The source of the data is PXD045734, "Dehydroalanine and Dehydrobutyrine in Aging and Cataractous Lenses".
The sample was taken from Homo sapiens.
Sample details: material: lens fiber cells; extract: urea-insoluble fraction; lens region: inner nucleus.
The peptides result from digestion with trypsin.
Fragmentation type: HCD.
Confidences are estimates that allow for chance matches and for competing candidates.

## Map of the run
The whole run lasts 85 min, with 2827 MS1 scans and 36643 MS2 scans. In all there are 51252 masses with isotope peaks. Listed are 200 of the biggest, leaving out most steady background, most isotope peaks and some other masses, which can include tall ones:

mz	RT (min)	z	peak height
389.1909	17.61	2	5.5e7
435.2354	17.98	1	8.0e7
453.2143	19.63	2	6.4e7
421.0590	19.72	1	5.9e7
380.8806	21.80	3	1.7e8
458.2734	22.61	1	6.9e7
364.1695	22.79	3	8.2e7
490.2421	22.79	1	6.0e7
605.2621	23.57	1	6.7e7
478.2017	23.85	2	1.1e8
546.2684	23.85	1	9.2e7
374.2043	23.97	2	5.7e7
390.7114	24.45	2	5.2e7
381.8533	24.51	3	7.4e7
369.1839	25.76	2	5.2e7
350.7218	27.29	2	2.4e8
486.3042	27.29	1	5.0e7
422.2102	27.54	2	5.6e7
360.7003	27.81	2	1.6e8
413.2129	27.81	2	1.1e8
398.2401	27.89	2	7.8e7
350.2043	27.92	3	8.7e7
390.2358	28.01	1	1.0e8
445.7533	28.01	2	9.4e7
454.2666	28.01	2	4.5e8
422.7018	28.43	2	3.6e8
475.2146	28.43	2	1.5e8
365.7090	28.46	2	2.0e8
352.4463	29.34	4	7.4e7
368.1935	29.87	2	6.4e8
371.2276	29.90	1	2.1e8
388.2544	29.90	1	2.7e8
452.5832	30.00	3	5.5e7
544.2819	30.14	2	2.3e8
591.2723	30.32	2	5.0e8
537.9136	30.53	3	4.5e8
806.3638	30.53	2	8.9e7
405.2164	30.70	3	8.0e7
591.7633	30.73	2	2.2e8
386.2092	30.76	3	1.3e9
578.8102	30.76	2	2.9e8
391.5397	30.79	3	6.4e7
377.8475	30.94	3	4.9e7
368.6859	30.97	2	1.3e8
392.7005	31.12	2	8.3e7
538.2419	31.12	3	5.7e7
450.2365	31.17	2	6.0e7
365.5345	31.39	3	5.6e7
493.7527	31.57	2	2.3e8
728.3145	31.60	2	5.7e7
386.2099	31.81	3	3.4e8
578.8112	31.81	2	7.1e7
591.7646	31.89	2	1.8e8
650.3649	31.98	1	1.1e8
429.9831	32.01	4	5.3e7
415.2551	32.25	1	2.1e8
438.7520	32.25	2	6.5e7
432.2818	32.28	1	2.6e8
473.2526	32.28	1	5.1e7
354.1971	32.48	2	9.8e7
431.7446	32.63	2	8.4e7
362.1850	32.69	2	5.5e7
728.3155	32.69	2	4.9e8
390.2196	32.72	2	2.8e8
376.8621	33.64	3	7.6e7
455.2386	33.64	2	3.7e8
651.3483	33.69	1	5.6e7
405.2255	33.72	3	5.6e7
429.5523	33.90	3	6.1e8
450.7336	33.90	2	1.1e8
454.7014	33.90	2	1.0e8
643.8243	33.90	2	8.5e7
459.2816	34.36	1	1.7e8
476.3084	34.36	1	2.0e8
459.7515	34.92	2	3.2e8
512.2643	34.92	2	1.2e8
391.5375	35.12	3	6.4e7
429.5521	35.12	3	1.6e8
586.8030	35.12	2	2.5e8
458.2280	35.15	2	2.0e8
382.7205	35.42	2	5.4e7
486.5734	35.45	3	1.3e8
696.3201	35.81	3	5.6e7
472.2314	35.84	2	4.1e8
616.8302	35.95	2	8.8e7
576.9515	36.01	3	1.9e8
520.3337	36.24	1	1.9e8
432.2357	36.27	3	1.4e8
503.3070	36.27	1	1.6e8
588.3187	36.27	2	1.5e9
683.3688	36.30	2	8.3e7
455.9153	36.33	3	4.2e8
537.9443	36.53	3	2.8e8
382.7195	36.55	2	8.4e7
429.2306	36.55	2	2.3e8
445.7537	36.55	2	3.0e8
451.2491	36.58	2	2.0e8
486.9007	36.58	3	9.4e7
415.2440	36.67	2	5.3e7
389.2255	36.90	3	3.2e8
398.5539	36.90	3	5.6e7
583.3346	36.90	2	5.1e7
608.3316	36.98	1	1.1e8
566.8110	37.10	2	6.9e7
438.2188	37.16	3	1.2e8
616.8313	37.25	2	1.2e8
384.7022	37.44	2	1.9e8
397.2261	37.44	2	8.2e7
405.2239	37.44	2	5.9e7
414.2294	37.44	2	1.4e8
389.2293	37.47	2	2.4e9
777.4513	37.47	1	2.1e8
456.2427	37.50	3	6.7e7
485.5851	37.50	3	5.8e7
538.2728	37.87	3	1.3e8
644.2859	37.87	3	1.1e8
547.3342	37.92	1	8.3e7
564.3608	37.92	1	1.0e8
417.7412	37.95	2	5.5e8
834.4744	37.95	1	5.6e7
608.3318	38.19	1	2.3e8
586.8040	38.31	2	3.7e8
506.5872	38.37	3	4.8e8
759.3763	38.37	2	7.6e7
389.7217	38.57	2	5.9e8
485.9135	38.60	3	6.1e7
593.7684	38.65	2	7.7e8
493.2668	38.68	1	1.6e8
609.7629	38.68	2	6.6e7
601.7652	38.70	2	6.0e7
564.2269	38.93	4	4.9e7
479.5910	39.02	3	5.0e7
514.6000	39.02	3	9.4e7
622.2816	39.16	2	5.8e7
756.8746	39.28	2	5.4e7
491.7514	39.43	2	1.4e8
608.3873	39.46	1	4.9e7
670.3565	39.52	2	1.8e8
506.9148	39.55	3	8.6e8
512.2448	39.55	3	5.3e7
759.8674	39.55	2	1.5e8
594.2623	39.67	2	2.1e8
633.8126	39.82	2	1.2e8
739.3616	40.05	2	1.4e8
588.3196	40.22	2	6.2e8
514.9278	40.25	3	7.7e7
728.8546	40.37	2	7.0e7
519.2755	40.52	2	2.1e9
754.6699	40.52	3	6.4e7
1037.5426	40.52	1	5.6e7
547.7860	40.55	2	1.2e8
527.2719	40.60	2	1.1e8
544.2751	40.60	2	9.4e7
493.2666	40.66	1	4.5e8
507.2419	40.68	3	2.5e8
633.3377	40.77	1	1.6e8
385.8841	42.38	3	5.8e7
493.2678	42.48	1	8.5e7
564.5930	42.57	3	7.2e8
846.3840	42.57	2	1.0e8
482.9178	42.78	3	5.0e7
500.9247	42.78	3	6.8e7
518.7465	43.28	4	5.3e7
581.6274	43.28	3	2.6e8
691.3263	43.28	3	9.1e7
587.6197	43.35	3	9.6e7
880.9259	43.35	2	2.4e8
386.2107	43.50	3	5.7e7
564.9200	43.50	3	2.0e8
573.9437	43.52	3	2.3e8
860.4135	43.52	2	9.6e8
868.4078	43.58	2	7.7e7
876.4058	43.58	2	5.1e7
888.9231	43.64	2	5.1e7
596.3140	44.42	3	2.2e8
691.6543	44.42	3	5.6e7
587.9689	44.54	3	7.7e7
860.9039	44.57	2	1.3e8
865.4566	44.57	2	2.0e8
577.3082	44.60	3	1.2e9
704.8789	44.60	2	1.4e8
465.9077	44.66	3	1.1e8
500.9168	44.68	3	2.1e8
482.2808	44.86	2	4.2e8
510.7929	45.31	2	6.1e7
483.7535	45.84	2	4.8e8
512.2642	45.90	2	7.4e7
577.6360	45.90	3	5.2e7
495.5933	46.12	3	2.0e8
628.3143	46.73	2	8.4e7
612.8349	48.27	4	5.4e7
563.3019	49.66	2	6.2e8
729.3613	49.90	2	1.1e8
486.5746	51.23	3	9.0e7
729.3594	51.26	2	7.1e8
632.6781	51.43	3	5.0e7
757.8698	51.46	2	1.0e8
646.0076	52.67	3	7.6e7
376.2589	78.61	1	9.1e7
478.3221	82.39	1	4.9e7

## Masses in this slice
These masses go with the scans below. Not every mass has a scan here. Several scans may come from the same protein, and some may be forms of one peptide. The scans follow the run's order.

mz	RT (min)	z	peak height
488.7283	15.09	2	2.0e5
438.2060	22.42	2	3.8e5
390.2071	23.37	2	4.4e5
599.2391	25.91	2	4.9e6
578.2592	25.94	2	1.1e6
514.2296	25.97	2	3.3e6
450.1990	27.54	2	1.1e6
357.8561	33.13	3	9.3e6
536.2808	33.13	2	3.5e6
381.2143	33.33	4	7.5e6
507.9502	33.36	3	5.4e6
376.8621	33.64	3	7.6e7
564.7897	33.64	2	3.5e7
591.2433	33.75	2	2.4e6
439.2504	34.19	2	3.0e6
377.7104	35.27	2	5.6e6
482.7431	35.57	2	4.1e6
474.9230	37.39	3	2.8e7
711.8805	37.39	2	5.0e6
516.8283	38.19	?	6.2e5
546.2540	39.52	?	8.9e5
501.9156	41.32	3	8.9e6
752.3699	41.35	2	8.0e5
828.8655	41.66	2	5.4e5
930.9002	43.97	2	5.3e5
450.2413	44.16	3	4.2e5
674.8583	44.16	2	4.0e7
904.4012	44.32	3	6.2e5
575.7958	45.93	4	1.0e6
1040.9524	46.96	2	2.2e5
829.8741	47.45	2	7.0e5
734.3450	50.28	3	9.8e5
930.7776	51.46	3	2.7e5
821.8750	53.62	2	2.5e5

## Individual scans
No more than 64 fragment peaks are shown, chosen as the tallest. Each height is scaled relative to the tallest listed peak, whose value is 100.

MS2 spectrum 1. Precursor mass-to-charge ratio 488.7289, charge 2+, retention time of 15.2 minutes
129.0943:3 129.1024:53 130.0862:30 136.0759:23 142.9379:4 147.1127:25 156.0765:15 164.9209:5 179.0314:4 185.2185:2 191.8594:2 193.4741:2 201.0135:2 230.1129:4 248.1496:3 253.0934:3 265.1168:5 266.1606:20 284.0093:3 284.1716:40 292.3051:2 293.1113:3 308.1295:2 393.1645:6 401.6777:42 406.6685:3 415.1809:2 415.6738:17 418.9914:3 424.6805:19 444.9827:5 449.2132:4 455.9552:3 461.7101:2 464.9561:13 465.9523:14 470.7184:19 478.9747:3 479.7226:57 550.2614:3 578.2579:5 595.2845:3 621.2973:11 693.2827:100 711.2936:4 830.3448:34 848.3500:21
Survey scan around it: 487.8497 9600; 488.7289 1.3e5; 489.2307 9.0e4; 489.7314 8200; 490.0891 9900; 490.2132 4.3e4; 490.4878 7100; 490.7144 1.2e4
Proposed sequence: YEREDHK
Estimated confidence: 0.95
Protein: Gamma-crystallin C (CRYGC, P07315)
Matched peaks: y1 (147.1127); y2 (284.1716); b2 (293.1113); b3 (449.2132); b4 (578.2579); b5 (693.2827); b6 (830.3448); b6^2+ (415.6738); y1-18 (129.1024); y1-17 (130.0862); y2-18 (266.1606); b6-18^2+ (406.6685); a2 (265.1168); a4 (550.2614); prec-18^2+ (479.7226); internal DH (253.0934); immonium Y (136.0759)

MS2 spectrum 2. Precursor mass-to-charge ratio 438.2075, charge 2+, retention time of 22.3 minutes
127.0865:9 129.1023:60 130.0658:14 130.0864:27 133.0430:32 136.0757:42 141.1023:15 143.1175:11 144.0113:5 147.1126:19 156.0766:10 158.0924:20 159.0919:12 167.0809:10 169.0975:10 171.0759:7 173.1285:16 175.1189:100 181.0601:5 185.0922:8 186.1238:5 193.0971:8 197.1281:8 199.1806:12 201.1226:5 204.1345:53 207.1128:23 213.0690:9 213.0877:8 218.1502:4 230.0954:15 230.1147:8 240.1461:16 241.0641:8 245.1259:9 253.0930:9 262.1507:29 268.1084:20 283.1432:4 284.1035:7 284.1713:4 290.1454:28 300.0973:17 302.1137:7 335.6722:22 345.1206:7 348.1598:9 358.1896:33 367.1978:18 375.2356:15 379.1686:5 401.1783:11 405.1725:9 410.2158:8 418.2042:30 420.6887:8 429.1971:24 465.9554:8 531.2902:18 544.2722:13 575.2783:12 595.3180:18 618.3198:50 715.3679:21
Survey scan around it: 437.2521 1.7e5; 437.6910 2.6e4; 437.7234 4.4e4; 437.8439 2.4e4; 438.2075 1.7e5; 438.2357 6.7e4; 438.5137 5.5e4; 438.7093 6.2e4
Proposed sequence: C(cam)PSIQDR
Estimated confidence: 0.99
Protein: Gamma-crystallin C (CRYGC, P07315)
Matched peaks: y1 (175.1189); y2 (290.1454); y3 (418.2042); y4 (531.2902); y5 (618.3198); y6 (715.3679); y6^2+ (358.1896); b3 (345.1206); y1-17 (158.0924); y3-17 (401.1783); a1 (133.0430); a2 (230.0954); prec-18^2+ (429.1971)

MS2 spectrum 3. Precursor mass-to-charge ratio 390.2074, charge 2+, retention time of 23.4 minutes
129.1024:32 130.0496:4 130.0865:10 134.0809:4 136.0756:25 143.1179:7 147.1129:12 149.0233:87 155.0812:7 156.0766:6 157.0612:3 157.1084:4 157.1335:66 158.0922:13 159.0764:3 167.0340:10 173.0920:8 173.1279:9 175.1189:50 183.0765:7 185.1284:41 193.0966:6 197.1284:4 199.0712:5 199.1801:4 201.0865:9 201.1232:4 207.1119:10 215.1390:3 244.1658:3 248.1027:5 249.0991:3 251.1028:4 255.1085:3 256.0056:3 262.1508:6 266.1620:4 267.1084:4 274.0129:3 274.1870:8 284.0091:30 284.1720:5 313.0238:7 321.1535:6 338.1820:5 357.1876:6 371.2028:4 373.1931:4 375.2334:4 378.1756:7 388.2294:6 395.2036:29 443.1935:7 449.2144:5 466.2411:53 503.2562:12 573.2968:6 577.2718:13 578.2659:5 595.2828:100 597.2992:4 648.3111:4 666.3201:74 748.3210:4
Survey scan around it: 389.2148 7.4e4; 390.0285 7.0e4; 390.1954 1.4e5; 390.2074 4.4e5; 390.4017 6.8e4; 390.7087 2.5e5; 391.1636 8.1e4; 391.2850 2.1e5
Proposed sequence: LAQ(deam)AGYR
Estimated confidence: 0.99
Protein: Bifunctional epoxide hydrolase 2 (EPHX2, P34913) (or a close relative)
Matched peaks: y1 (175.1189); y2 (338.1820); y3 (395.2036); y4 (466.2411); y5 (595.2828); y6 (666.3201); b2 (185.1284); y1-18 (157.1084); y1-17 (158.0922); y2-17 (321.1535); y3-17 (378.1756); y4-17 (449.2144); a2 (157.1335); internal AQ(deam)-28 (173.0920); internal AQ(deam) (201.0865); immonium Y (136.0756)

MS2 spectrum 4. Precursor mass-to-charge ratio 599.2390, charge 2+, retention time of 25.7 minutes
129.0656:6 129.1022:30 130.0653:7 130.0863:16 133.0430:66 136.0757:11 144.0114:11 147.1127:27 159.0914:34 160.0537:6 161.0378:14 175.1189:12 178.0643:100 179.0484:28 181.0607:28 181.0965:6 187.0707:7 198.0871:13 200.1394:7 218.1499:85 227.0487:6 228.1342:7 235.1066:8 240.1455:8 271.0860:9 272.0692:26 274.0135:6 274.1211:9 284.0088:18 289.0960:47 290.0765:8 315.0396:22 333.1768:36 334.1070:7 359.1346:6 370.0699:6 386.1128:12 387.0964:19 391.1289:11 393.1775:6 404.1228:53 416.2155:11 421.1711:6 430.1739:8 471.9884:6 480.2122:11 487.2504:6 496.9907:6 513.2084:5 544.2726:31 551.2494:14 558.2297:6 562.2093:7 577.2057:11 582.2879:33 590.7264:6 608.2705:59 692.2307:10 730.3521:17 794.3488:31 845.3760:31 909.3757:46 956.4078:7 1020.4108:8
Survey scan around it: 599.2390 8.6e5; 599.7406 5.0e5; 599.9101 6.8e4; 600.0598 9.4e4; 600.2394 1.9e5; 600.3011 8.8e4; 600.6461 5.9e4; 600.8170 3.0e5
Proposed sequence: C(cam)QDWGAM(ox)DAK
Estimated confidence: 0.99
Protein: Gamma-crystallin C (CRYGC, P07315)
Matched peaks: y1 (147.1127); y2 (218.1499); y3 (333.1768); y4 (480.2122); y5 (551.2494); y6 (608.2705); y7 (794.3488); y8 (909.3757); b2 (289.0960); b3 (404.1228); y1-18 (129.1022); y1-17 (130.0863); y2-18 (200.1394); y4-64 (416.2155); y5-64 (487.2504); y6-64 (544.2726); y7-64 (730.3521); y8-64 (845.3760); y9-17 (1020.4108); b2-18 (271.0860); b2-17 (272.0692); b3-18 (386.1128); b3-17 (387.0964); a1 (133.0430); prec-17^2+ (590.7264); internal GA (129.0656); internal DA (187.0707); internal AM(ox)D (334.1070); internal DWG (359.1346); internal GAM(ox)D (391.1289); internal QDW (430.1739); immonium W (159.0914)

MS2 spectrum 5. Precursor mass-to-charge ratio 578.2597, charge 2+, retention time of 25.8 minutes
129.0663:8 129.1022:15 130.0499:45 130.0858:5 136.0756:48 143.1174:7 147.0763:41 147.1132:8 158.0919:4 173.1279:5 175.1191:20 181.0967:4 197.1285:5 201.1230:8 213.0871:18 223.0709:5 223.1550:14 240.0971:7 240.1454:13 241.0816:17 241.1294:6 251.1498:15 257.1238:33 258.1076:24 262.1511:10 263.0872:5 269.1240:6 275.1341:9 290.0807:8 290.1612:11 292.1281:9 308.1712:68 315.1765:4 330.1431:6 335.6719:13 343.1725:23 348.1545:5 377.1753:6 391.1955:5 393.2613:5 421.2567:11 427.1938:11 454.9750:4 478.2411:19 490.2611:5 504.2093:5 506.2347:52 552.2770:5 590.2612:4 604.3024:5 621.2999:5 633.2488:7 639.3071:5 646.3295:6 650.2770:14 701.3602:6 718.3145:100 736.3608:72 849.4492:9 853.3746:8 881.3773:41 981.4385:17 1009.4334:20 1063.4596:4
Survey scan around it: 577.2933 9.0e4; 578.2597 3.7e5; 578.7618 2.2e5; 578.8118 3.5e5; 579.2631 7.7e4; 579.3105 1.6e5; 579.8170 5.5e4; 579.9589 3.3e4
Proposed sequence: RGEYPDYQQ
Estimated confidence: 0.99
Protein: Gamma-crystallin C (CRYGC, P07315) (or a close relative)
Matched peaks: y1 (147.0763); y2 (275.1341); y5 (650.2770); b3 (343.1725); b4 (506.2347); b6 (718.3145); b7 (881.3773); b8 (1009.4334); y1-18 (129.0663); y1-17 (130.0499); y2-18 (257.1238); y2-17 (258.1076); y5-17 (633.2488); a3 (315.1765); a4 (478.2411); a8 (981.4385); internal PD (213.0871); internal YQ (292.1281); internal PDYQ (504.2093); immonium Y (136.0756)

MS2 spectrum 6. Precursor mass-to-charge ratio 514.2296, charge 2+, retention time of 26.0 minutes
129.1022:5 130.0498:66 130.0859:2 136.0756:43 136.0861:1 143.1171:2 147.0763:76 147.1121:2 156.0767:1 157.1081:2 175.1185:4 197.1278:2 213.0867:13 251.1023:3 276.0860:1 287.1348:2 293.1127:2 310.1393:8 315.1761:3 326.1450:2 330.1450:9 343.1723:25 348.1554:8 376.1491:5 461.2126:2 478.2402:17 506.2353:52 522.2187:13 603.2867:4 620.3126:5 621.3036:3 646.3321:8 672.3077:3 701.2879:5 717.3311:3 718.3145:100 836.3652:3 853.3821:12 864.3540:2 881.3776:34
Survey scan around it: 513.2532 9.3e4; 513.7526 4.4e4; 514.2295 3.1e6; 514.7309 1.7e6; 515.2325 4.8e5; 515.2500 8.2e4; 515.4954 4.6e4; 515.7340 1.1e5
Relative to scan 5, the neutral mass is about 128.06 Da lighter. The two peak together, so the shorter may have broken off the longer in the ion source. The peaks in common include that scan's b3, b4, b6, b7 and y1. Moved by the same mass: scan 5's y5 to 522.2187 (y4 here).
Proposed sequence: RGEYPDYQ
Estimated confidence: 0.99
Protein: Gamma-crystallin C (CRYGC, P07315) (or a close relative)
Matched peaks: y1 (147.0763); y2 (310.1393); y4 (522.2187); b3 (343.1723); b4 (506.2353); b5 (603.2867); b6 (718.3145); b7 (881.3776); y1-17 (130.0498); y2-17 (293.1127); b3-17 (326.1450); b6-17 (701.2879); b7-17 (864.3540); a3 (315.1761); a4 (478.2402); a7 (853.3821); internal PD (213.0867); internal YPD (376.1491); immonium Y (136.0756)

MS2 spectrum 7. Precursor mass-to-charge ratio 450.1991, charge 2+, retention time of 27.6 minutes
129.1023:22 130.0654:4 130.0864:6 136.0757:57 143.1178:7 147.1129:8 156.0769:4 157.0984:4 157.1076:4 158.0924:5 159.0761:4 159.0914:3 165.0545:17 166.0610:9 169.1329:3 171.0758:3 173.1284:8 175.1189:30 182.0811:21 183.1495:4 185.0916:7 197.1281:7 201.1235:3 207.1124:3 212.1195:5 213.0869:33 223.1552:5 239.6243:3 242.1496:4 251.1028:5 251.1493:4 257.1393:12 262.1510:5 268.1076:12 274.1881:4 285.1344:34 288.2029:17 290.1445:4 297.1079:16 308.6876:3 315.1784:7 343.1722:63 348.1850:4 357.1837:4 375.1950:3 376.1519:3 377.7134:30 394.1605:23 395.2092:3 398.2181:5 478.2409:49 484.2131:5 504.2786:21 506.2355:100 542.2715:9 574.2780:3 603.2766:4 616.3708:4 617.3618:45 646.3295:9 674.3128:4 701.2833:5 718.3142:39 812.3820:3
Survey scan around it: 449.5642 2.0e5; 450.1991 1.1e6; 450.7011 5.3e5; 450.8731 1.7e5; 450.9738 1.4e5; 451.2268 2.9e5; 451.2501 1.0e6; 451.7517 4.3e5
Against scan 6, the neutral mass is about 128.06 Da lighter. The peaks in common include that scan's b3, b4 and b6. Shifted by that mass: that scan's y2 to 182.0811 (y1 here), y4 to 394.1605 (y3 here).
Proposed sequence: RGEYPDY
Estimated confidence: 0.95
Protein: Gamma-crystallin C (CRYGC, P07315) (or a close relative)
Matched peaks: y1 (182.0811); y2 (297.1079); y3 (394.1605); b3 (343.1722); b4 (506.2355); b6 (718.3142); y3-18 (376.1519); b6-17 (701.2833); a3 (315.1784); a4 (478.2409); immonium Y (136.0757)

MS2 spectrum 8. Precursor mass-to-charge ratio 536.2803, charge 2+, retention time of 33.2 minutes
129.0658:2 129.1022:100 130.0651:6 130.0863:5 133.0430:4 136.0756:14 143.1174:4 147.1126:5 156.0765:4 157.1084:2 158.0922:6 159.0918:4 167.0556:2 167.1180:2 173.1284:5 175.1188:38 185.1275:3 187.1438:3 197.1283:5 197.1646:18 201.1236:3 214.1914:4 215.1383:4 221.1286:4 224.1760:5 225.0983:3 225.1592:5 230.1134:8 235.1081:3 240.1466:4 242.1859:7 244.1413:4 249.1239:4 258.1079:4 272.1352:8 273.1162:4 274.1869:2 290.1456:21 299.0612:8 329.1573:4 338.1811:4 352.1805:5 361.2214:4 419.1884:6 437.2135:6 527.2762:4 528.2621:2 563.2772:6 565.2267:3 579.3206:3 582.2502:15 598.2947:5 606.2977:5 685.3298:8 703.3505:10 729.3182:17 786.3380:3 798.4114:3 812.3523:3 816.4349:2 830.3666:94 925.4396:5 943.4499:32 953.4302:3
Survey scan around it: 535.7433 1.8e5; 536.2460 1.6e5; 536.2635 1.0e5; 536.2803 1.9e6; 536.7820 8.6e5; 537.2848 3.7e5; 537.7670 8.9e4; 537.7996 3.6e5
Proposed sequence: KITFYEDR
Estimated confidence: 0.99
Protein: Gamma-crystallin C (CRYGC, P07315) (or a close relative)
Matched peaks: y1 (175.1188); y2 (290.1456); y3 (419.1884); y4 (582.2502); y5 (729.3182); y6 (830.3666); y7 (943.4499); b2 (242.1859); y1-18 (157.1084); y1-17 (158.0922); y2-18 (272.1352); y2-17 (273.1162); y4-17 (565.2267); y6-18 (812.3523); y7-18 (925.4396); b2-18 (224.1760); b2-17 (225.1592); a2 (214.1914); prec-18^2+ (527.2762); internal IT-28 (187.1438); internal IT-18 (197.1283); internal IT (215.1383); internal TF-28 (221.1286); internal TF (249.1239); immonium Y (136.0756)

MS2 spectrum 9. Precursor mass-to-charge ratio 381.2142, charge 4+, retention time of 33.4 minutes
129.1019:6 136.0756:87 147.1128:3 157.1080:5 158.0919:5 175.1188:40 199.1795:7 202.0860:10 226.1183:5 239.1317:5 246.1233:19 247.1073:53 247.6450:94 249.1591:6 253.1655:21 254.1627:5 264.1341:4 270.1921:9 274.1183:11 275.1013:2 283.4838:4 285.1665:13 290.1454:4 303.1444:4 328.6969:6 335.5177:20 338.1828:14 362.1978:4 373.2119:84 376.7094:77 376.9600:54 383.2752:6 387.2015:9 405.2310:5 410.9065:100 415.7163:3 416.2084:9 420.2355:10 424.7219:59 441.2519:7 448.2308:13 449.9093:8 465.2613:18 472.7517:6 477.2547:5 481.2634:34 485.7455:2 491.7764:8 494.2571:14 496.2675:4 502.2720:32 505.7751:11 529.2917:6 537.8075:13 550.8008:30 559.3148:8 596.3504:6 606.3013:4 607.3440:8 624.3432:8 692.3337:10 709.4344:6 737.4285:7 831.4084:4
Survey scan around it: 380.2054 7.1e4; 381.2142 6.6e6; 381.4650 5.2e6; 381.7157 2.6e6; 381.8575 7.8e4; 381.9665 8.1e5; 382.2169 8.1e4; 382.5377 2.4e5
Proposed sequence: no reliable match

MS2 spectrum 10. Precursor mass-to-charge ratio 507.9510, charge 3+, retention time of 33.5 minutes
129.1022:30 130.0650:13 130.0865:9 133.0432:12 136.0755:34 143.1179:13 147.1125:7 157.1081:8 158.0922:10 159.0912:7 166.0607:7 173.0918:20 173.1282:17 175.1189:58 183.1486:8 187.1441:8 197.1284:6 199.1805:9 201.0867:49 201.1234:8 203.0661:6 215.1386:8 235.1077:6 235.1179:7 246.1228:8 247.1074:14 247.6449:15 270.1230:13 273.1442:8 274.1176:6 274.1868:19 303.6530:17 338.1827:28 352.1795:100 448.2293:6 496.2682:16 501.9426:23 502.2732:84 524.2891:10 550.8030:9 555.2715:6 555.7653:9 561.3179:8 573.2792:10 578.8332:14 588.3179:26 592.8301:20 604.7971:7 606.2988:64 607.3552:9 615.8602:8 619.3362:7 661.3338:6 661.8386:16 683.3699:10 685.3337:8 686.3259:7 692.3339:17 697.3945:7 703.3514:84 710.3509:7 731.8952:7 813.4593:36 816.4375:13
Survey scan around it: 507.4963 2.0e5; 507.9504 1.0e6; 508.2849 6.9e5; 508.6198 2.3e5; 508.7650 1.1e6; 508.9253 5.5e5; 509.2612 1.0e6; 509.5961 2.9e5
Proposed sequence: RQYLLRPQEYR
Estimated confidence: 0.99
Protein: Gamma-crystallin C (CRYGC, P07315)
Matched peaks: y1 (175.1189); y2 (338.1827); y5 (692.3339); y9^2+ (619.3362); y10^2+ (683.3699); b3 (448.2293); b4 (561.3179); b9^2+ (592.8301); y1-18 (157.1081); y1-17 (158.0922); prec-18^3+ (501.9426); prec-17^3+ (502.2732); immonium Y (136.0755)

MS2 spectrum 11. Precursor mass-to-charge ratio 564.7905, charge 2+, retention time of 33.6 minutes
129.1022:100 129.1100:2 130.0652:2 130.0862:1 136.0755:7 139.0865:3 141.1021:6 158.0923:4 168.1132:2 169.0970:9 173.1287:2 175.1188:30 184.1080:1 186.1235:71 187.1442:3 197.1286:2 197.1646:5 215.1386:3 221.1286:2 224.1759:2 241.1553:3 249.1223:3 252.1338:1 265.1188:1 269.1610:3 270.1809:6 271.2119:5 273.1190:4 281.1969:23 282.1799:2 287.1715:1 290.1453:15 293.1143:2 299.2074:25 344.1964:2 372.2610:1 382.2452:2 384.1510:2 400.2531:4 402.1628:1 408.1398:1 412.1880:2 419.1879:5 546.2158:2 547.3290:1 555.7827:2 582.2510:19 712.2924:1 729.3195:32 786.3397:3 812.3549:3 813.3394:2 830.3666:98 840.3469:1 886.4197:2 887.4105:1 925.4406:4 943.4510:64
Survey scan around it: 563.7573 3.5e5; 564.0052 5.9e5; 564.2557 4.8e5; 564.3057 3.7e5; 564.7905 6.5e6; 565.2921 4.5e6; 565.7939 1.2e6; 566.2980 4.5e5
Relative to scan 8, the neutral mass is about 57.02 Da heavier. The peaks in common include that scan's y1, y2, y3, y4, y5, y6 and y7. Shifted by that mass: that scan's b2 to 299.2074 (b3 here).
Proposed sequence: GKITFYEDR
Estimated confidence: 0.99
Protein: Gamma-crystallin C (CRYGC, P07315) (or a close relative)
Matched peaks: y1 (175.1188); y2 (290.1453); y3 (419.1879); y4 (582.2510); y5 (729.3195); y6 (830.3666); y7 (943.4510); b2 (186.1235); b3 (299.2074); b4 (400.2531); b5 (547.3290); y1-17 (158.0923); y2-17 (273.1190); y3-17 (402.1628); y5-17 (712.2924); y6-18 (812.3549); y6-17 (813.3394); y7-18 (925.4406); b2-18 (168.1132); b2-17 (169.0970); b3-18 (281.1969); b3-17 (282.1799); b4-18 (382.2452); a3 (271.2119); a4 (372.2610); prec-18^2+ (555.7827); internal IT-28 (187.1442); internal IT-18 (197.1286); internal IT (215.1386); internal TF-28 (221.1286); internal TF (249.1223); internal YE-28 (265.1188); internal YE (293.1143); internal YED (408.1398); internal TFY (412.1880); immonium Y (136.0755)

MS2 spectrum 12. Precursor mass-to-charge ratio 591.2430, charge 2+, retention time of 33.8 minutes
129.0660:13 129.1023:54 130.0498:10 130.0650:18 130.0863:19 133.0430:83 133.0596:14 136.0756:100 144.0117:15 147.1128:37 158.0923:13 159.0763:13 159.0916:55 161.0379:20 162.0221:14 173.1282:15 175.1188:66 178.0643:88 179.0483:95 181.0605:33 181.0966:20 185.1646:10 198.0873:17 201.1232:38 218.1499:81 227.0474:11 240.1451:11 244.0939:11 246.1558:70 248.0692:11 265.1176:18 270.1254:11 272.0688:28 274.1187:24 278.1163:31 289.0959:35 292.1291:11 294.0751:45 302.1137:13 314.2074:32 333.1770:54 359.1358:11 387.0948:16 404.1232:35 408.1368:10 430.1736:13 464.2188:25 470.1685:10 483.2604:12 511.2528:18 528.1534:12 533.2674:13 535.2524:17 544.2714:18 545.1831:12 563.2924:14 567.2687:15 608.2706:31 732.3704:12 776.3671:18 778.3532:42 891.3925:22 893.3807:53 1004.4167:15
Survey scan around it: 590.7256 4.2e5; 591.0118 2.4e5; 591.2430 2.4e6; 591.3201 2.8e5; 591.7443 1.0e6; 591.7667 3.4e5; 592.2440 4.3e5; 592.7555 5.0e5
Against scan 4, the neutral mass is about 15.99 Da lighter. Shared peaks include scan 4's b2, b3, y1, y2 and y3. Moved by the same mass: that scan's y4 to 464.2188, y5 to 535.2524, y7 to 778.3532, y8 to 893.3807.
Proposed sequence: C(cam)QDWGAMDAK
Estimated confidence: 0.99
Protein: Gamma-crystallin C (CRYGC, P07315)
Matched peaks: y1 (147.1128); y2 (218.1499); y3 (333.1770); y4 (464.2188); y5 (535.2524); y7 (778.3532); y8 (893.3807); b2 (289.0959); b3 (404.1232); y1-18 (129.1023); y1-17 (130.0863); y2-17 (201.1232); y9-17 (1004.4167); b2-17 (272.0688); b3-17 (387.0948); a1 (133.0430); internal DWG (359.1358); internal QDW (430.1736); immonium W (159.0916)

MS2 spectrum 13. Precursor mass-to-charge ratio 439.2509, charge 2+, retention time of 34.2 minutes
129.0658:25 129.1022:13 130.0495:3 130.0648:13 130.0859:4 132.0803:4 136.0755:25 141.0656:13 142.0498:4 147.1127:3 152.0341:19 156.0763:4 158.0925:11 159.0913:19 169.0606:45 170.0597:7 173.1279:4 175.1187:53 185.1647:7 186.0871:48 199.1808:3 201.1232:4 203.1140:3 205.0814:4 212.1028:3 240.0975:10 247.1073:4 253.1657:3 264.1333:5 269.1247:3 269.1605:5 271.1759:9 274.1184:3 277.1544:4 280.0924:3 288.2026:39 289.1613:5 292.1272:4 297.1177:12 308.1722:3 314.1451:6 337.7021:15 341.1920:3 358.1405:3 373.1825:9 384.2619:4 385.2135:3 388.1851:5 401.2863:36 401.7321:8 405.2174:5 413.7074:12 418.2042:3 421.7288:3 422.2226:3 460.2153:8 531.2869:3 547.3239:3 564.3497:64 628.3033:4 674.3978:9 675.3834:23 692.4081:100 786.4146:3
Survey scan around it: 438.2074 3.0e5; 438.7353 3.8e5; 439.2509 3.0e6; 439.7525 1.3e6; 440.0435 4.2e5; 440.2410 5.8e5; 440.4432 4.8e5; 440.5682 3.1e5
Proposed sequence: GQQYLLR
Estimated confidence: 0.99
Protein: Gamma-crystallin C (CRYGC, P07315)
Matched peaks: y1 (175.1187); y2 (288.2026); y3 (401.2863); y4 (564.3497); y5 (692.4081); b2 (186.0871); b3 (314.1451); y2-17 (271.1759); y3-17 (384.2619); y4-17 (547.3239); y5-17 (675.3834); b2-17 (169.0606); b3-17 (297.1177); a2 (158.0925); internal QY-28 (264.1333); internal YL (277.1544); internal QY (292.1272); immonium Y (136.0755)

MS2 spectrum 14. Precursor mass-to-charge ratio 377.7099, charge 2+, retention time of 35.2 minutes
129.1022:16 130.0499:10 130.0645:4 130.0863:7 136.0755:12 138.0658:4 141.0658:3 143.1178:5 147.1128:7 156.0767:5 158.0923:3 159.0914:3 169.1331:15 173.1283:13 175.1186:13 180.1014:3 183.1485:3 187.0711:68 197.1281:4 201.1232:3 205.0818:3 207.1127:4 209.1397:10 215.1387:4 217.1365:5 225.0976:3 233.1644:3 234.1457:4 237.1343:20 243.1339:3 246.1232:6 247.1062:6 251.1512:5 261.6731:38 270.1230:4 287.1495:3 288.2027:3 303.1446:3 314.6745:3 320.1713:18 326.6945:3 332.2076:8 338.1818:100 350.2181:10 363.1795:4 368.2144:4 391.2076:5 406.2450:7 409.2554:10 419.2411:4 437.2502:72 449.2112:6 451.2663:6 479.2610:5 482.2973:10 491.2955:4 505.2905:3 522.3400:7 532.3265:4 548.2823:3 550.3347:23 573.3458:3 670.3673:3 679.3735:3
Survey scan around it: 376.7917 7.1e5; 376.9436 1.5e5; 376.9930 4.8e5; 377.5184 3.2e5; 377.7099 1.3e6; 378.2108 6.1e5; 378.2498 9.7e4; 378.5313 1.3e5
Proposed sequence: SLHVLEG
Estimated confidence: 0.90
Protein: Gamma-crystallin C (CRYGC, P07315) (or a close relative)
Matched peaks: y2 (205.0818); b2 (201.1232); b3 (338.1818); b4 (437.2502); b5 (550.3347); b6 (679.3735); y2-18 (187.0711); b3-18 (320.1713); b4-18 (419.2411); b5-18 (532.3265); a2 (173.1283); a4 (409.2554); a5 (522.3400); internal HV-28 (209.1397); internal LE-28 (215.1387); internal HV (237.1343); internal LE (243.1339); internal LH (251.1512); internal LHV (350.2181); internal HVLE (479.2610)

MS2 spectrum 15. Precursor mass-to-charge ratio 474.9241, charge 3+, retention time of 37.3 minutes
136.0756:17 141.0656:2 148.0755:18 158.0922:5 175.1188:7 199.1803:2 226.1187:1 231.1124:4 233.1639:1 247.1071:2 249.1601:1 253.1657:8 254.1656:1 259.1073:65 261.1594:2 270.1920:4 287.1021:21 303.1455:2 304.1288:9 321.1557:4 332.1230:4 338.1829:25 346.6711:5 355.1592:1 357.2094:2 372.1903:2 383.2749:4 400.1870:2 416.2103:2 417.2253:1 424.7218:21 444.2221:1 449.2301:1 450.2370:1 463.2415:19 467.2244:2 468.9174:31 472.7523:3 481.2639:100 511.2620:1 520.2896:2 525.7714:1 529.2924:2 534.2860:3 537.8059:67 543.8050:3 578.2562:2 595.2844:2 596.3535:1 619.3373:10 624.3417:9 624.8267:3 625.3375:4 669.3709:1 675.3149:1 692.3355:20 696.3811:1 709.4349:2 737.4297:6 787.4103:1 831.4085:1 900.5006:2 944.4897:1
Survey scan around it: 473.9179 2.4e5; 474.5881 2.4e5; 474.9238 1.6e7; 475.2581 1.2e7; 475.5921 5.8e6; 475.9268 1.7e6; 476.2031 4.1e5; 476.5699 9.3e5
Compared with scan 10, this peptide measures about 99.08 Da lighter. Shared peaks include scan 10's y1, y2, y5 and y9^2+.
Proposed sequence: (cam)-QYLLRPQEYR
Estimated confidence: 0.85
Protein: Gamma-crystallin C (CRYGC, P07315)
Matched peaks: y1 (175.1188); y2 (338.1829); y3 (467.2244); y4 (595.2844); y5 (692.3355); y5^2+ (346.6711); y6^2+ (424.7218); y7^2+ (481.2639); y8^2+ (537.8059); y9^2+ (619.3373); b9^2+ (624.8267); y4-17 (578.2562); y5-17 (675.3149); y6-17 (831.4085); y6-17^2+ (416.2103); y7-17 (944.4897); y7-17^2+ (472.7523); y8-17^2+ (529.2924); b2-17 (332.1230); b3-18 (444.2221); b5-18^2+ (357.2094); b8-18^2+ (534.2860); a1 (158.0922); a2 (321.1557); prec-18^3+ (468.9174); internal PQ (226.1187); internal LR (270.1920); internal PQE (355.1592); internal LLR (383.2749); internal RPQE (511.2620); immonium Y (136.0756)

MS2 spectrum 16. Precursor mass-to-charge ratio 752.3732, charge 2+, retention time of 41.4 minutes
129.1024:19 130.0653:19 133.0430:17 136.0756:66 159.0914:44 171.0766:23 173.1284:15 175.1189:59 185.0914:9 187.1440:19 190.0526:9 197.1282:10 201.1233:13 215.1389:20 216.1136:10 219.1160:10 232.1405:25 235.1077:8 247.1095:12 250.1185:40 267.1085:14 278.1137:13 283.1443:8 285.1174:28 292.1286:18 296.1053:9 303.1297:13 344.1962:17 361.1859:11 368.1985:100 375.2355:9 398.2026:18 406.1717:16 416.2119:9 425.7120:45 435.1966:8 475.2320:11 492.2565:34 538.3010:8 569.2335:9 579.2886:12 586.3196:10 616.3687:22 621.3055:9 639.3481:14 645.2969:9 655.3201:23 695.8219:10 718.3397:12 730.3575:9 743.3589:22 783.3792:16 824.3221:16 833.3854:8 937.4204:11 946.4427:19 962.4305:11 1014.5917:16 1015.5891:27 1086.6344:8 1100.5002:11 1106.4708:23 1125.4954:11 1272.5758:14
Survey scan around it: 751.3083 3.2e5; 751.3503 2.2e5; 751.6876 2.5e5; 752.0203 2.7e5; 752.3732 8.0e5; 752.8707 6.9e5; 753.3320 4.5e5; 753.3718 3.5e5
Proposed sequence: ITFYEDRAFQ(deam)GR
Estimated confidence: 0.99
Protein: Gamma-crystallin C (CRYGC, P07315) (or a close relative)
Matched peaks: y1 (175.1189); y2 (232.1405); y3 (361.1859); y5 (579.2886); y6^2+ (368.1985); y7^2+ (425.7120); y10^2+ (645.2969); y11^2+ (695.8219); b2 (215.1389); y7-17 (833.3854); y8-17 (962.4305); y9-17 (1125.4954); b2-18 (197.1282); b3-18 (344.1962); a2 (187.1440); prec-18^2+ (743.3589); immonium Y (136.0756)

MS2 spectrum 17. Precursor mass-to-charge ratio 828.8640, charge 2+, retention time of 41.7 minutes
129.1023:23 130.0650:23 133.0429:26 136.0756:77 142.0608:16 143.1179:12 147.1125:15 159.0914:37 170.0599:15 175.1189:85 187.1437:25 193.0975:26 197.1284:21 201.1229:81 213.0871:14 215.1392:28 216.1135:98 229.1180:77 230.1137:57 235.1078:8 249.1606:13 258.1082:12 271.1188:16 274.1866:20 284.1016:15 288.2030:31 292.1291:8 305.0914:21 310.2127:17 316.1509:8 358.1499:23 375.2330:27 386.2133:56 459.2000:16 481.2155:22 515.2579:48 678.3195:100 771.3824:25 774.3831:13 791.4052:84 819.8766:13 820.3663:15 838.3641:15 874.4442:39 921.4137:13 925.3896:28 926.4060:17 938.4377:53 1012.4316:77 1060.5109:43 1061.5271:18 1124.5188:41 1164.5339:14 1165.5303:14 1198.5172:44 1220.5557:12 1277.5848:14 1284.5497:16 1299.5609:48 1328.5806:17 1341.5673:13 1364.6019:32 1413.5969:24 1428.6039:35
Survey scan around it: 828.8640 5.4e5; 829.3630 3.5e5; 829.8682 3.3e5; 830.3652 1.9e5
Proposed sequence: VESGC(cam)WM(ox)LYERPN
Estimated confidence: 0.50
Could also be: VESGC(cam)WM(ox)IYERPN (0.50)
Protein: Gamma-crystallin C (CRYGC, P07315) (or a close relative)
Matched peaks (best match): y2 (230.1137); y3 (386.2133); y4 (515.2579); y5 (678.3195); y6 (791.4052); y7 (938.4377); y8 (1124.5188); y9 (1284.5497); y10 (1341.5673); y11 (1428.6039); b2 (229.1180); b3 (316.1509); y2-17 (213.0871); y6-17 (774.3831); y7-64 (874.4442); y7-17 (921.4137); y9-64 (1220.5557); y11-64 (1364.6019); a2 (201.1229); internal SGC(cam) (305.0914); immonium C(cam) (133.0429); immonium Y (136.0756); immonium W (159.0914)

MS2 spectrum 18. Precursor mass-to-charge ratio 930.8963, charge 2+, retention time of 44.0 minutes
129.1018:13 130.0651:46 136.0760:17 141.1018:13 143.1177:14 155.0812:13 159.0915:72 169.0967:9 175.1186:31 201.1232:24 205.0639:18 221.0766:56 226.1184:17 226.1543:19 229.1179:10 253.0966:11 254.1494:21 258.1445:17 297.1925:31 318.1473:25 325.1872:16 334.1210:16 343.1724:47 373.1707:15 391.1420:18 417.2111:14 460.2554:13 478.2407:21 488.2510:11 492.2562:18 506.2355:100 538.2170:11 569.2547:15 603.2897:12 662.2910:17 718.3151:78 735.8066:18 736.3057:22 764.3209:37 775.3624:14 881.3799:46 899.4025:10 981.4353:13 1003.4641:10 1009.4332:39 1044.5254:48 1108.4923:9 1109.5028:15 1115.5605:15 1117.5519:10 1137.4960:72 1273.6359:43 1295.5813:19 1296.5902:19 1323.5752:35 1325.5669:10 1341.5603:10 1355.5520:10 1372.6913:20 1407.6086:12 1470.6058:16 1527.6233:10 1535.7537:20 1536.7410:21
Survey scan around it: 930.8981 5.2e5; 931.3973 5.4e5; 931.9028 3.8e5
Against scan 5, the neutral mass is about 705.27 Da heavier. Recurring here: that scan's b3, b4, b6, b7 and b8. Moved by the same mass: that scan's y5 to 1355.5520 (y11 here).
Proposed sequence: RGEYPDYQQWM(ox)GLSD
Estimated confidence: 0.99
Protein: Gamma-crystallin C (CRYGC, P07315) (or a close relative)
Matched peaks: y2 (221.0766); y5 (538.2170); y11 (1355.5520); b3 (343.1724); b4 (506.2355); b5 (603.2897); b6 (718.3151); b7 (881.3799); b8 (1009.4332); b9 (1137.4960); b9^2+ (569.2547); b10 (1323.5752); b10^2+ (662.2910); b11 (1470.6058); b11^2+ (735.8066); b12 (1527.6233); b12^2+ (764.3209); y4-18 (373.1707); a4 (478.2407); a8 (981.4353); a9 (1109.5028); a10 (1295.5813); internal LS (201.1232); internal M(ox)G (205.0639); internal GLS (258.1445); internal M(ox)GL (318.1473); internal WM(ox) (334.1210); internal WM(ox)G (391.1420); immonium Y (136.0760); immonium W (159.0915); b11^2+ M+1 (736.3057); a10 M+1 (1296.5902)

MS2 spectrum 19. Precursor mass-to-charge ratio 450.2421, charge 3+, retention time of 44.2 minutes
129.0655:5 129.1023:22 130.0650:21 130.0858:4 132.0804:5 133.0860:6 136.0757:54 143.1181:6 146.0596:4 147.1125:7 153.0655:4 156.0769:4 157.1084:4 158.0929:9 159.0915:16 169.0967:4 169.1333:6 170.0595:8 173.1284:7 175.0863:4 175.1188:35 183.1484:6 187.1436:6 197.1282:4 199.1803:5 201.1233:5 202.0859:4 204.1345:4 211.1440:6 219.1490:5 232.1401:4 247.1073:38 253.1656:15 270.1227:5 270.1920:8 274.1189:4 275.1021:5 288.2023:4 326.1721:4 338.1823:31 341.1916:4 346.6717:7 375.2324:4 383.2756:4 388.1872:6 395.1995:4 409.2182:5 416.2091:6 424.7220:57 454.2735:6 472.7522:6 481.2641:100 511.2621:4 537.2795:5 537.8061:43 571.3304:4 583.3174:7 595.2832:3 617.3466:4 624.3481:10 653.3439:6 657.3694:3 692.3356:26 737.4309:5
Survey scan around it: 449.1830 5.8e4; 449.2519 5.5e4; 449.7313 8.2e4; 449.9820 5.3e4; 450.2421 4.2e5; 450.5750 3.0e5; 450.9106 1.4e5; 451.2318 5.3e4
Relative to scan 15, this peptide measures about 74.05 Da lighter. Recurring here: scan 15's y1, y2, y4, y5, y5^2+, y6^2+, y7^2+ and y8^2+.
Proposed sequence: (pyro)-QYLLRPQEYR
Estimated confidence: 0.99
Protein: Gamma-crystallin C (CRYGC, P07315)
Matched peaks: y1 (175.1188); y2 (338.1823); y4 (595.2832); y5 (692.3356); y5^2+ (346.6717); y6^2+ (424.7220); y7^2+ (481.2641); y8^2+ (537.8061); b2 (275.1021); b3 (388.1872); b5 (657.3694); y1-18 (157.1084); y1-17 (158.0929); y6-17^2+ (416.2091); y7-17^2+ (472.7522); a2 (247.1073); internal LR (270.1920); internal LLR (383.2756); internal RPQE (511.2621); immonium Y (136.0757)

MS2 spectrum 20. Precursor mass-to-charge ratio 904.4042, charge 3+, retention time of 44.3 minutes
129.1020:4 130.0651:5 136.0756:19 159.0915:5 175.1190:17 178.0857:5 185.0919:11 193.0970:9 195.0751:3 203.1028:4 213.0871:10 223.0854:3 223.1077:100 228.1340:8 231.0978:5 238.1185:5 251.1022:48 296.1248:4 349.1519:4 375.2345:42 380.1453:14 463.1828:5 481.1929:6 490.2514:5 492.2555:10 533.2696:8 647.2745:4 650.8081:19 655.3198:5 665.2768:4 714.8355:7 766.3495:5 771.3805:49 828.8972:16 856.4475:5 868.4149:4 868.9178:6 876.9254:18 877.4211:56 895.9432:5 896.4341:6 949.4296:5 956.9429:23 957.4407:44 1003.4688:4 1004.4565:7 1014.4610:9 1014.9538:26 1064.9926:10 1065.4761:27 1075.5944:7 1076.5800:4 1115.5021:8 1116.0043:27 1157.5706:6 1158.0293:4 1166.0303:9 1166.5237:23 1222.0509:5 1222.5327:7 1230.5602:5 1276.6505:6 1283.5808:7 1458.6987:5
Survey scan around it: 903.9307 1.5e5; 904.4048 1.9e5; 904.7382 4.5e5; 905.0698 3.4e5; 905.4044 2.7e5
Proposed sequence: SYETTTDC(cam)PN(deam)LQPYFSRC(cam)N(deam)SIR
Estimated confidence: 0.98
Protein: Gamma-crystallin C (CRYGC, P07315)
Matched peaks: y1 (175.1190); y3 (375.2345); y10^2+ (650.8081); y11^2+ (714.8355); y12^2+ (771.3805); y13^2+ (828.8972); y14^2+ (877.4211); y15^2+ (957.4407); y16^2+ (1014.9538); y17^2+ (1065.4761); y18^2+ (1116.0043); y19^2+ (1166.5237); b2 (251.1022); b3 (380.1453); b4 (481.1929); y10-17 (1283.5808); y14-18^2+ (868.4149); y14-17^2+ (868.9178); y20-18^2+ (1222.0509); y20-17^2+ (1222.5327); b4-18 (463.1828); b6-18 (665.2768); a2 (223.1077); internal PN(deam)-28 (185.0919); internal TT (203.1028); internal PN(deam) (213.0871); internal ET (231.0978); immonium Y (136.0756)

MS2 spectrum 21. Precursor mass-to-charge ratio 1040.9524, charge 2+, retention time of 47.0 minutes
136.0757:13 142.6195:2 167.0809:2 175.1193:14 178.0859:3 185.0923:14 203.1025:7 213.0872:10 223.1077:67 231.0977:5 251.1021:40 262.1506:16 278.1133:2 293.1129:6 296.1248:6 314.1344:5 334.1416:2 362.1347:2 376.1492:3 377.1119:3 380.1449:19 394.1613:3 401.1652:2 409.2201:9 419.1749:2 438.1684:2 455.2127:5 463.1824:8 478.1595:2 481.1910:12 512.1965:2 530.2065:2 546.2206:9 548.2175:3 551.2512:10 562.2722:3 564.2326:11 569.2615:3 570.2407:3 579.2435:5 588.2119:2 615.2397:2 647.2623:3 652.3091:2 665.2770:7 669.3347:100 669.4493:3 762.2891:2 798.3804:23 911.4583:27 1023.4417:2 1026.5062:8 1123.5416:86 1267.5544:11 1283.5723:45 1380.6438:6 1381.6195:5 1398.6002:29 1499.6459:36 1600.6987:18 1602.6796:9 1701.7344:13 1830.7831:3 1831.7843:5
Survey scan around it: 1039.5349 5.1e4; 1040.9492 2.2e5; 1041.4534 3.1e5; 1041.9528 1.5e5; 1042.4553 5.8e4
Relative to scan 20, the neutral mass is about 630.30 Da lighter. The peaks in common include that scan's b2, b3, b4 and y1. Moved by the same mass, divided by the ion's charge: scan 20's y14^2+ to 562.2722 (y9^2+ here).
Proposed sequence: SYETTTDC(cam)PN(deam)LQ(deam)PYFSR
Estimated confidence: 0.98
Protein: Gamma-crystallin C (CRYGC, P07315)
Matched peaks: y1 (175.1193); y2 (262.1506); y3 (409.2201); y5 (669.3347); y6 (798.3804); y7 (911.4583); y9 (1123.5416); y9^2+ (562.2722); y10 (1283.5723); y11 (1398.6002); y12 (1499.6459); y13 (1600.6987); y14 (1701.7344); y15 (1830.7831); b2 (251.1021); b3 (380.1449); b4 (481.1910); y5-17 (652.3091); b3-18 (362.1347); b4-18 (463.1824); b5-18 (564.2326); b6-18 (665.2770); a2 (223.1077); internal PN(deam)-28 (185.0923); internal TT (203.1025); internal PN(deam) (213.0872); internal ET (231.0977); internal YE (293.1129); internal YET-18 (376.1492); internal TDC(cam) (377.1119); internal YET (394.1613); internal TTTD (419.1749); internal PN(deam)LQ(deam) (455.2127); internal TTDC(cam) (478.1595); immonium Y (136.0757); y15 M+1 (1831.7843)

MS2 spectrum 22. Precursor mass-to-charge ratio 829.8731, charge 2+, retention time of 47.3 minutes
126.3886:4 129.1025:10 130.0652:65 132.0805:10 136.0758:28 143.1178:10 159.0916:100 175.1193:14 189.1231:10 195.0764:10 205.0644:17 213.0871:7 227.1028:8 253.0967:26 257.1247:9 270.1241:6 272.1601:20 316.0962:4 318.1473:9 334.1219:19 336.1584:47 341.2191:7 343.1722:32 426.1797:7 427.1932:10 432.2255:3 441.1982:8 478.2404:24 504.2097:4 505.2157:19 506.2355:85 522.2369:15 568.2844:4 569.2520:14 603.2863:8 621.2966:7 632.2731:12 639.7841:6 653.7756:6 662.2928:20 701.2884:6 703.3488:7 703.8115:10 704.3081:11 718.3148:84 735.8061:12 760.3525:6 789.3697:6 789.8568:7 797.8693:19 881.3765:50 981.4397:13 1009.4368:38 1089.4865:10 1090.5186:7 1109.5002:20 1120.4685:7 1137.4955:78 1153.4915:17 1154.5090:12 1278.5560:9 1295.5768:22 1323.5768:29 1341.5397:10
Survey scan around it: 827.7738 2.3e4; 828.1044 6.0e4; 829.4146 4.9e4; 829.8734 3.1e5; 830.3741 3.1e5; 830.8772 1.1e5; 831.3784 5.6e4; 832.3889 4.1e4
Relative to scan 18, this peptide measures about 202.05 Da lighter. The peaks in common include that scan's b6, b7, b8, b9, b9^2+, b10, b10^2+ and b11^2+. Moved by the same mass: that scan's y11 to 1153.4915 (y9 here).
Proposed sequence: RGEYPDYQQWM(ox)GL
Estimated confidence: 0.99
Protein: Gamma-crystallin C (CRYGC, P07315) (or a close relative)
Matched peaks: y2 (189.1231); y3 (336.1584); y4 (522.2369); y9 (1153.4915); b3 (343.1722); b4 (506.2355); b5 (603.2863); b6 (718.3148); b7 (881.3765); b7^2+ (441.1982); b8 (1009.4368); b8^2+ (505.2157); b9 (1137.4955); b9^2+ (569.2520); b10 (1323.5768); b10^2+ (662.2928); b11^2+ (735.8061); y3-64 (272.1601); y3-18 (318.1473); b6-17 (701.2884); b9-17 (1120.4685); b10-17^2+ (653.7756); a4 (478.2404); a8 (981.4397); a9 (1109.5002); a10 (1295.5768); prec-64^2+ (797.8693); internal M(ox)G (205.0644); internal PD (213.0871); internal QQ (257.1247); internal WM(ox) (334.1219); internal PDYQ (504.2097); immonium Y (136.0758); immonium W (159.0916)

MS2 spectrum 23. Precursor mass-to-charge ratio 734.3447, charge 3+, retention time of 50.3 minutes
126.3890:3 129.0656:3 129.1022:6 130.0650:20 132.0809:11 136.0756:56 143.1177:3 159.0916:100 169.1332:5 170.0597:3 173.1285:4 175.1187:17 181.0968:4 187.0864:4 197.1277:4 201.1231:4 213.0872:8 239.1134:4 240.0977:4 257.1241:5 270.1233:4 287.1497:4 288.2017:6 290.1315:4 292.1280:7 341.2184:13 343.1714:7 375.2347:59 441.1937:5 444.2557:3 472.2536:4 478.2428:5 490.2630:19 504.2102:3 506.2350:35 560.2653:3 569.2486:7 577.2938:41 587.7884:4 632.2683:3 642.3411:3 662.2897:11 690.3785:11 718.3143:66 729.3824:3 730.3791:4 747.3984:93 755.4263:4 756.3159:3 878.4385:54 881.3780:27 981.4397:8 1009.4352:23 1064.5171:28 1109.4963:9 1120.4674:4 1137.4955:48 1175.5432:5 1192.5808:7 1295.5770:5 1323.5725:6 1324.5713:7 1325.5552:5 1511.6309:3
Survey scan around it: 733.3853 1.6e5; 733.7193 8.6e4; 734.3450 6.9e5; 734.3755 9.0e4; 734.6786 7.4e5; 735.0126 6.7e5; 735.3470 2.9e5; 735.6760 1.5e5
Against scan 5, this peptide measures about 1045.51 Da heavier. Shared peaks include that scan's b3, b4, b6, b7 and b8. Moved by the same mass: scan 5's y1 to 1192.5808 (y10 here).
Proposed sequence: RGEYPDYQQWMGLSDSIR
Estimated confidence: 0.99
Protein: Gamma-crystallin C (CRYGC, P07315) (or a close relative)
Matched peaks: y1 (175.1187); y2 (288.2017); y3 (375.2347); y4 (490.2630); y5 (577.2938); y6 (690.3785); y7 (747.3984); y8 (878.4385); y9 (1064.5171); y10 (1192.5808); b3 (343.1714); b4 (506.2350); b6 (718.3143); b7 (881.3780); b7^2+ (441.1937); b8 (1009.4352); b9 (1137.4955); b9^2+ (569.2486); b10 (1323.5725); b10^2+ (662.2897); b12 (1511.6309); b12^2+ (756.3159); y4-18 (472.2536); y5-17 (560.2653); y7-18 (729.3824); y7-17 (730.3791); y10-17 (1175.5432); y10-18^2+ (587.7884); b9-17 (1120.4674); a4 (478.2428); a8 (981.4397); a9 (1109.4963); a10 (1295.5770); internal LS-28 (173.1285); internal LS (201.1231); internal PD (213.0872); internal QQ (257.1241); internal YQ (292.1280); internal PDYQ (504.2102); internal PDYQQ (632.2683); immonium Y (136.0756); immonium W (159.0916); b10 M+1 (1324.5713)

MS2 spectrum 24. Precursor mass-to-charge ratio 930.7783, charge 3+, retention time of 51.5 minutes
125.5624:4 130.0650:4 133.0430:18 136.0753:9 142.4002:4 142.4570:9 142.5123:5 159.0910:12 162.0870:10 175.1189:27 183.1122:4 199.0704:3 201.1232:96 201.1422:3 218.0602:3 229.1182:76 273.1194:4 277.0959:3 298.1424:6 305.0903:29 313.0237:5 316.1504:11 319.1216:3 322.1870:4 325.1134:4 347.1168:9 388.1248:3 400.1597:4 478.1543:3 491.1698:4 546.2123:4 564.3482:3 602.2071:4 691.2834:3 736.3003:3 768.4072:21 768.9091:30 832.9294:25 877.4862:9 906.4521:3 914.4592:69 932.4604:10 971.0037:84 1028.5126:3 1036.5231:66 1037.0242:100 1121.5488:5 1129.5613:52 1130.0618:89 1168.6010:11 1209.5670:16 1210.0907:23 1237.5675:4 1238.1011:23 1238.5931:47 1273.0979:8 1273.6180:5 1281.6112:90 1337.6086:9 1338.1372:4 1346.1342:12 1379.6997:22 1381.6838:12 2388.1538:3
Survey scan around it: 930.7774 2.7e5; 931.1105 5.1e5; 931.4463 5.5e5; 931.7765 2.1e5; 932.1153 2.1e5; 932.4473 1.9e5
Proposed sequence: VESGC(cam)WMLYERPNYQGQQYLLR
Estimated confidence: 0.99
Protein: Gamma-crystallin C (CRYGC, P07315)
Matched peaks: y1 (175.1189); y4 (564.3482); y7 (877.4862); y9 (1168.6010); y11 (1379.6997); y12^2+ (768.4072); y13^2+ (832.9294); y14^2+ (914.4592); y15^2+ (971.0037); y16^2+ (1036.5231); y17^2+ (1129.5613); y18^2+ (1209.5670); y19^2+ (1238.1011); y20^2+ (1281.6112); y21^2+ (1346.1342); b2 (229.1182); b3 (316.1504); y20-17^2+ (1273.0979); y21-17^2+ (1337.6086); b3-18 (298.1424); a2 (201.1232); internal GC(cam) (218.0602); internal SGC(cam) (305.0903); internal C(cam)W-28 (319.1216); internal C(cam)W (347.1168); internal C(cam)WM (478.1543); internal SGC(cam)W (491.1698); immonium C(cam) (133.0430); immonium Y (136.0753); immonium W (159.0910); y12^2+ M+1 (768.9091); y16^2+ M+1 (1037.0242); y17^2+ M+1 (1130.0618); y19^2+ M+1 (1238.5931)

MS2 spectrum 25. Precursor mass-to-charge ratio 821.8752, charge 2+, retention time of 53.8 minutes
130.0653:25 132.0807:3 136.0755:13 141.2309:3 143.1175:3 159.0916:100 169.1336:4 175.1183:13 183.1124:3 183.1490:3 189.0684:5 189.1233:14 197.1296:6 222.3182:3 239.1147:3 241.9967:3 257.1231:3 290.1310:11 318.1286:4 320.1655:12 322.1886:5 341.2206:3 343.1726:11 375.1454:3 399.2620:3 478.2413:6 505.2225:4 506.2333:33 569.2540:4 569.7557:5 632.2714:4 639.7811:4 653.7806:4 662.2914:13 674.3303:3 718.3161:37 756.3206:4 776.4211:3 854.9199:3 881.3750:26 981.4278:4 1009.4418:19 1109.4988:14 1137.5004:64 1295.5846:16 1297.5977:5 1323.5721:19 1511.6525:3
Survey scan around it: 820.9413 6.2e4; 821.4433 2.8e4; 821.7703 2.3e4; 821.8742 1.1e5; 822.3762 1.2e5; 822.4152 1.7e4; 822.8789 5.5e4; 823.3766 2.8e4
Relative to scan 22, this peptide measures about 16.00 Da lighter. Recurring here: scan 22's b7, b8, b8^2+, b9, b9^2+, b10, b10^2+ and y2. Moved by the same mass: scan 22's y3 to 320.1655.
Proposed sequence: RGEYPDYQQWMGL
Estimated confidence: 0.99
Protein: Gamma-crystallin C (CRYGC, P07315) (or a close relative)
Matched peaks: y2 (189.1233); y3 (320.1655); b3 (343.1726); b4 (506.2333); b6 (718.3161); b7 (881.3750); b8 (1009.4418); b8^2+ (505.2225); b9 (1137.5004); b9^2+ (569.2540); b10 (1323.5721); b10^2+ (662.2914); b12 (1511.6525); b12^2+ (756.3206); b10-17^2+ (653.7806); a4 (478.2413); a9 (1109.4988); a10 (1295.5846); internal MG (189.0684); internal QQ (257.1231); internal WM-28 (290.1310); internal WM (318.1286); internal WMG (375.1454); internal PDYQQ (632.2714); immonium Y (136.0755); immonium W (159.0916); b9^2+ M+1 (569.7557)

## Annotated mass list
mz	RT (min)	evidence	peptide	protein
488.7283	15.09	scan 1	YEREDHK	CRYGC
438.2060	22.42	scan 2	C(cam)PSIQDR	CRYGC
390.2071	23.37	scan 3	LAQ(deam)AGYR	EPHX2 (or a close relative)
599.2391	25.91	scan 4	C(cam)QDWGAM(ox)DAK	CRYGC
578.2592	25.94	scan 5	RGEYPDYQQ	CRYGC (or a close relative)
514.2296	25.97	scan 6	RGEYPDYQ	CRYGC (or a close relative)
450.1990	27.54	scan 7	RGEYPDY	CRYGC (or a close relative)
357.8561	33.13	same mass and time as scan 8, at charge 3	KITFYEDR	CRYGC (or a close relative)
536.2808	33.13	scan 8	KITFYEDR	CRYGC (or a close relative)
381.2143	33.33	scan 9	no label	-
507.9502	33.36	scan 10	RQYLLRPQEYR	CRYGC
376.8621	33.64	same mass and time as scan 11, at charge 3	GKITFYEDR	CRYGC (or a close relative)
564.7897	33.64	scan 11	GKITFYEDR	CRYGC (or a close relative)
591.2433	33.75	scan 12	C(cam)QDWGAMDAK	CRYGC
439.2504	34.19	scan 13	GQQYLLR	CRYGC
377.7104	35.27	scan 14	SLHVLEG	CRYGC (or a close relative)
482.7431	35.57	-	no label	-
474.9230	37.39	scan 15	(cam)-QYLLRPQEYR	CRYGC
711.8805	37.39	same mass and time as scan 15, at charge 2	(cam)-QYLLRPQEYR	CRYGC
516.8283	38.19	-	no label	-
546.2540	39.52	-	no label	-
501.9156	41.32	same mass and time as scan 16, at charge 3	ITFYEDRAFQ(deam)GR	CRYGC (or a close relative)
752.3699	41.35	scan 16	ITFYEDRAFQ(deam)GR	CRYGC (or a close relative)
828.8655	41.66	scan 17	VESGC(cam)WM(ox)LYERPN (I or L uncertain)	CRYGC (or a close relative)
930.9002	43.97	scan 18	RGEYPDYQQWM(ox)GLSD	CRYGC (or a close relative)
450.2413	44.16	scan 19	(pyro)-QYLLRPQEYR	CRYGC
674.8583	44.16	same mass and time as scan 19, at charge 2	(pyro)-QYLLRPQEYR	CRYGC
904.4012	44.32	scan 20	SYETTTDC(cam)PN(deam)LQPYFSRC(cam)N(deam)SIR	CRYGC
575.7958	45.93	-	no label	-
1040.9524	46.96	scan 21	SYETTTDC(cam)PN(deam)LQ(deam)PYFSR	CRYGC
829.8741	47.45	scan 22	RGEYPDYQQWM(ox)GL	CRYGC (or a close relative)
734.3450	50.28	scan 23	RGEYPDYQQWMGLSDSIR	CRYGC (or a close relative)
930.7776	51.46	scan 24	VESGC(cam)WMLYERPNYQGQQYLLR	CRYGC
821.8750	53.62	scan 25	RGEYPDYQQWMGL	CRYGC (or a close relative)

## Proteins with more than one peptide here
- Scans 1, 2, 4, 5, 6, 7, 8, 10, 11, 12, 13, 14, 15, 16, 17, 18, 19, 20, 21, 22, 23, 24 and 25: 20 peptides of Gamma-crystallin C (CRYGC, P07315). These scans cover residues 2-77, 93-99, 109-115, 123-129, 142-152 and 154-163 of its 174 residues. 11 of the peptides could also come from a close relative.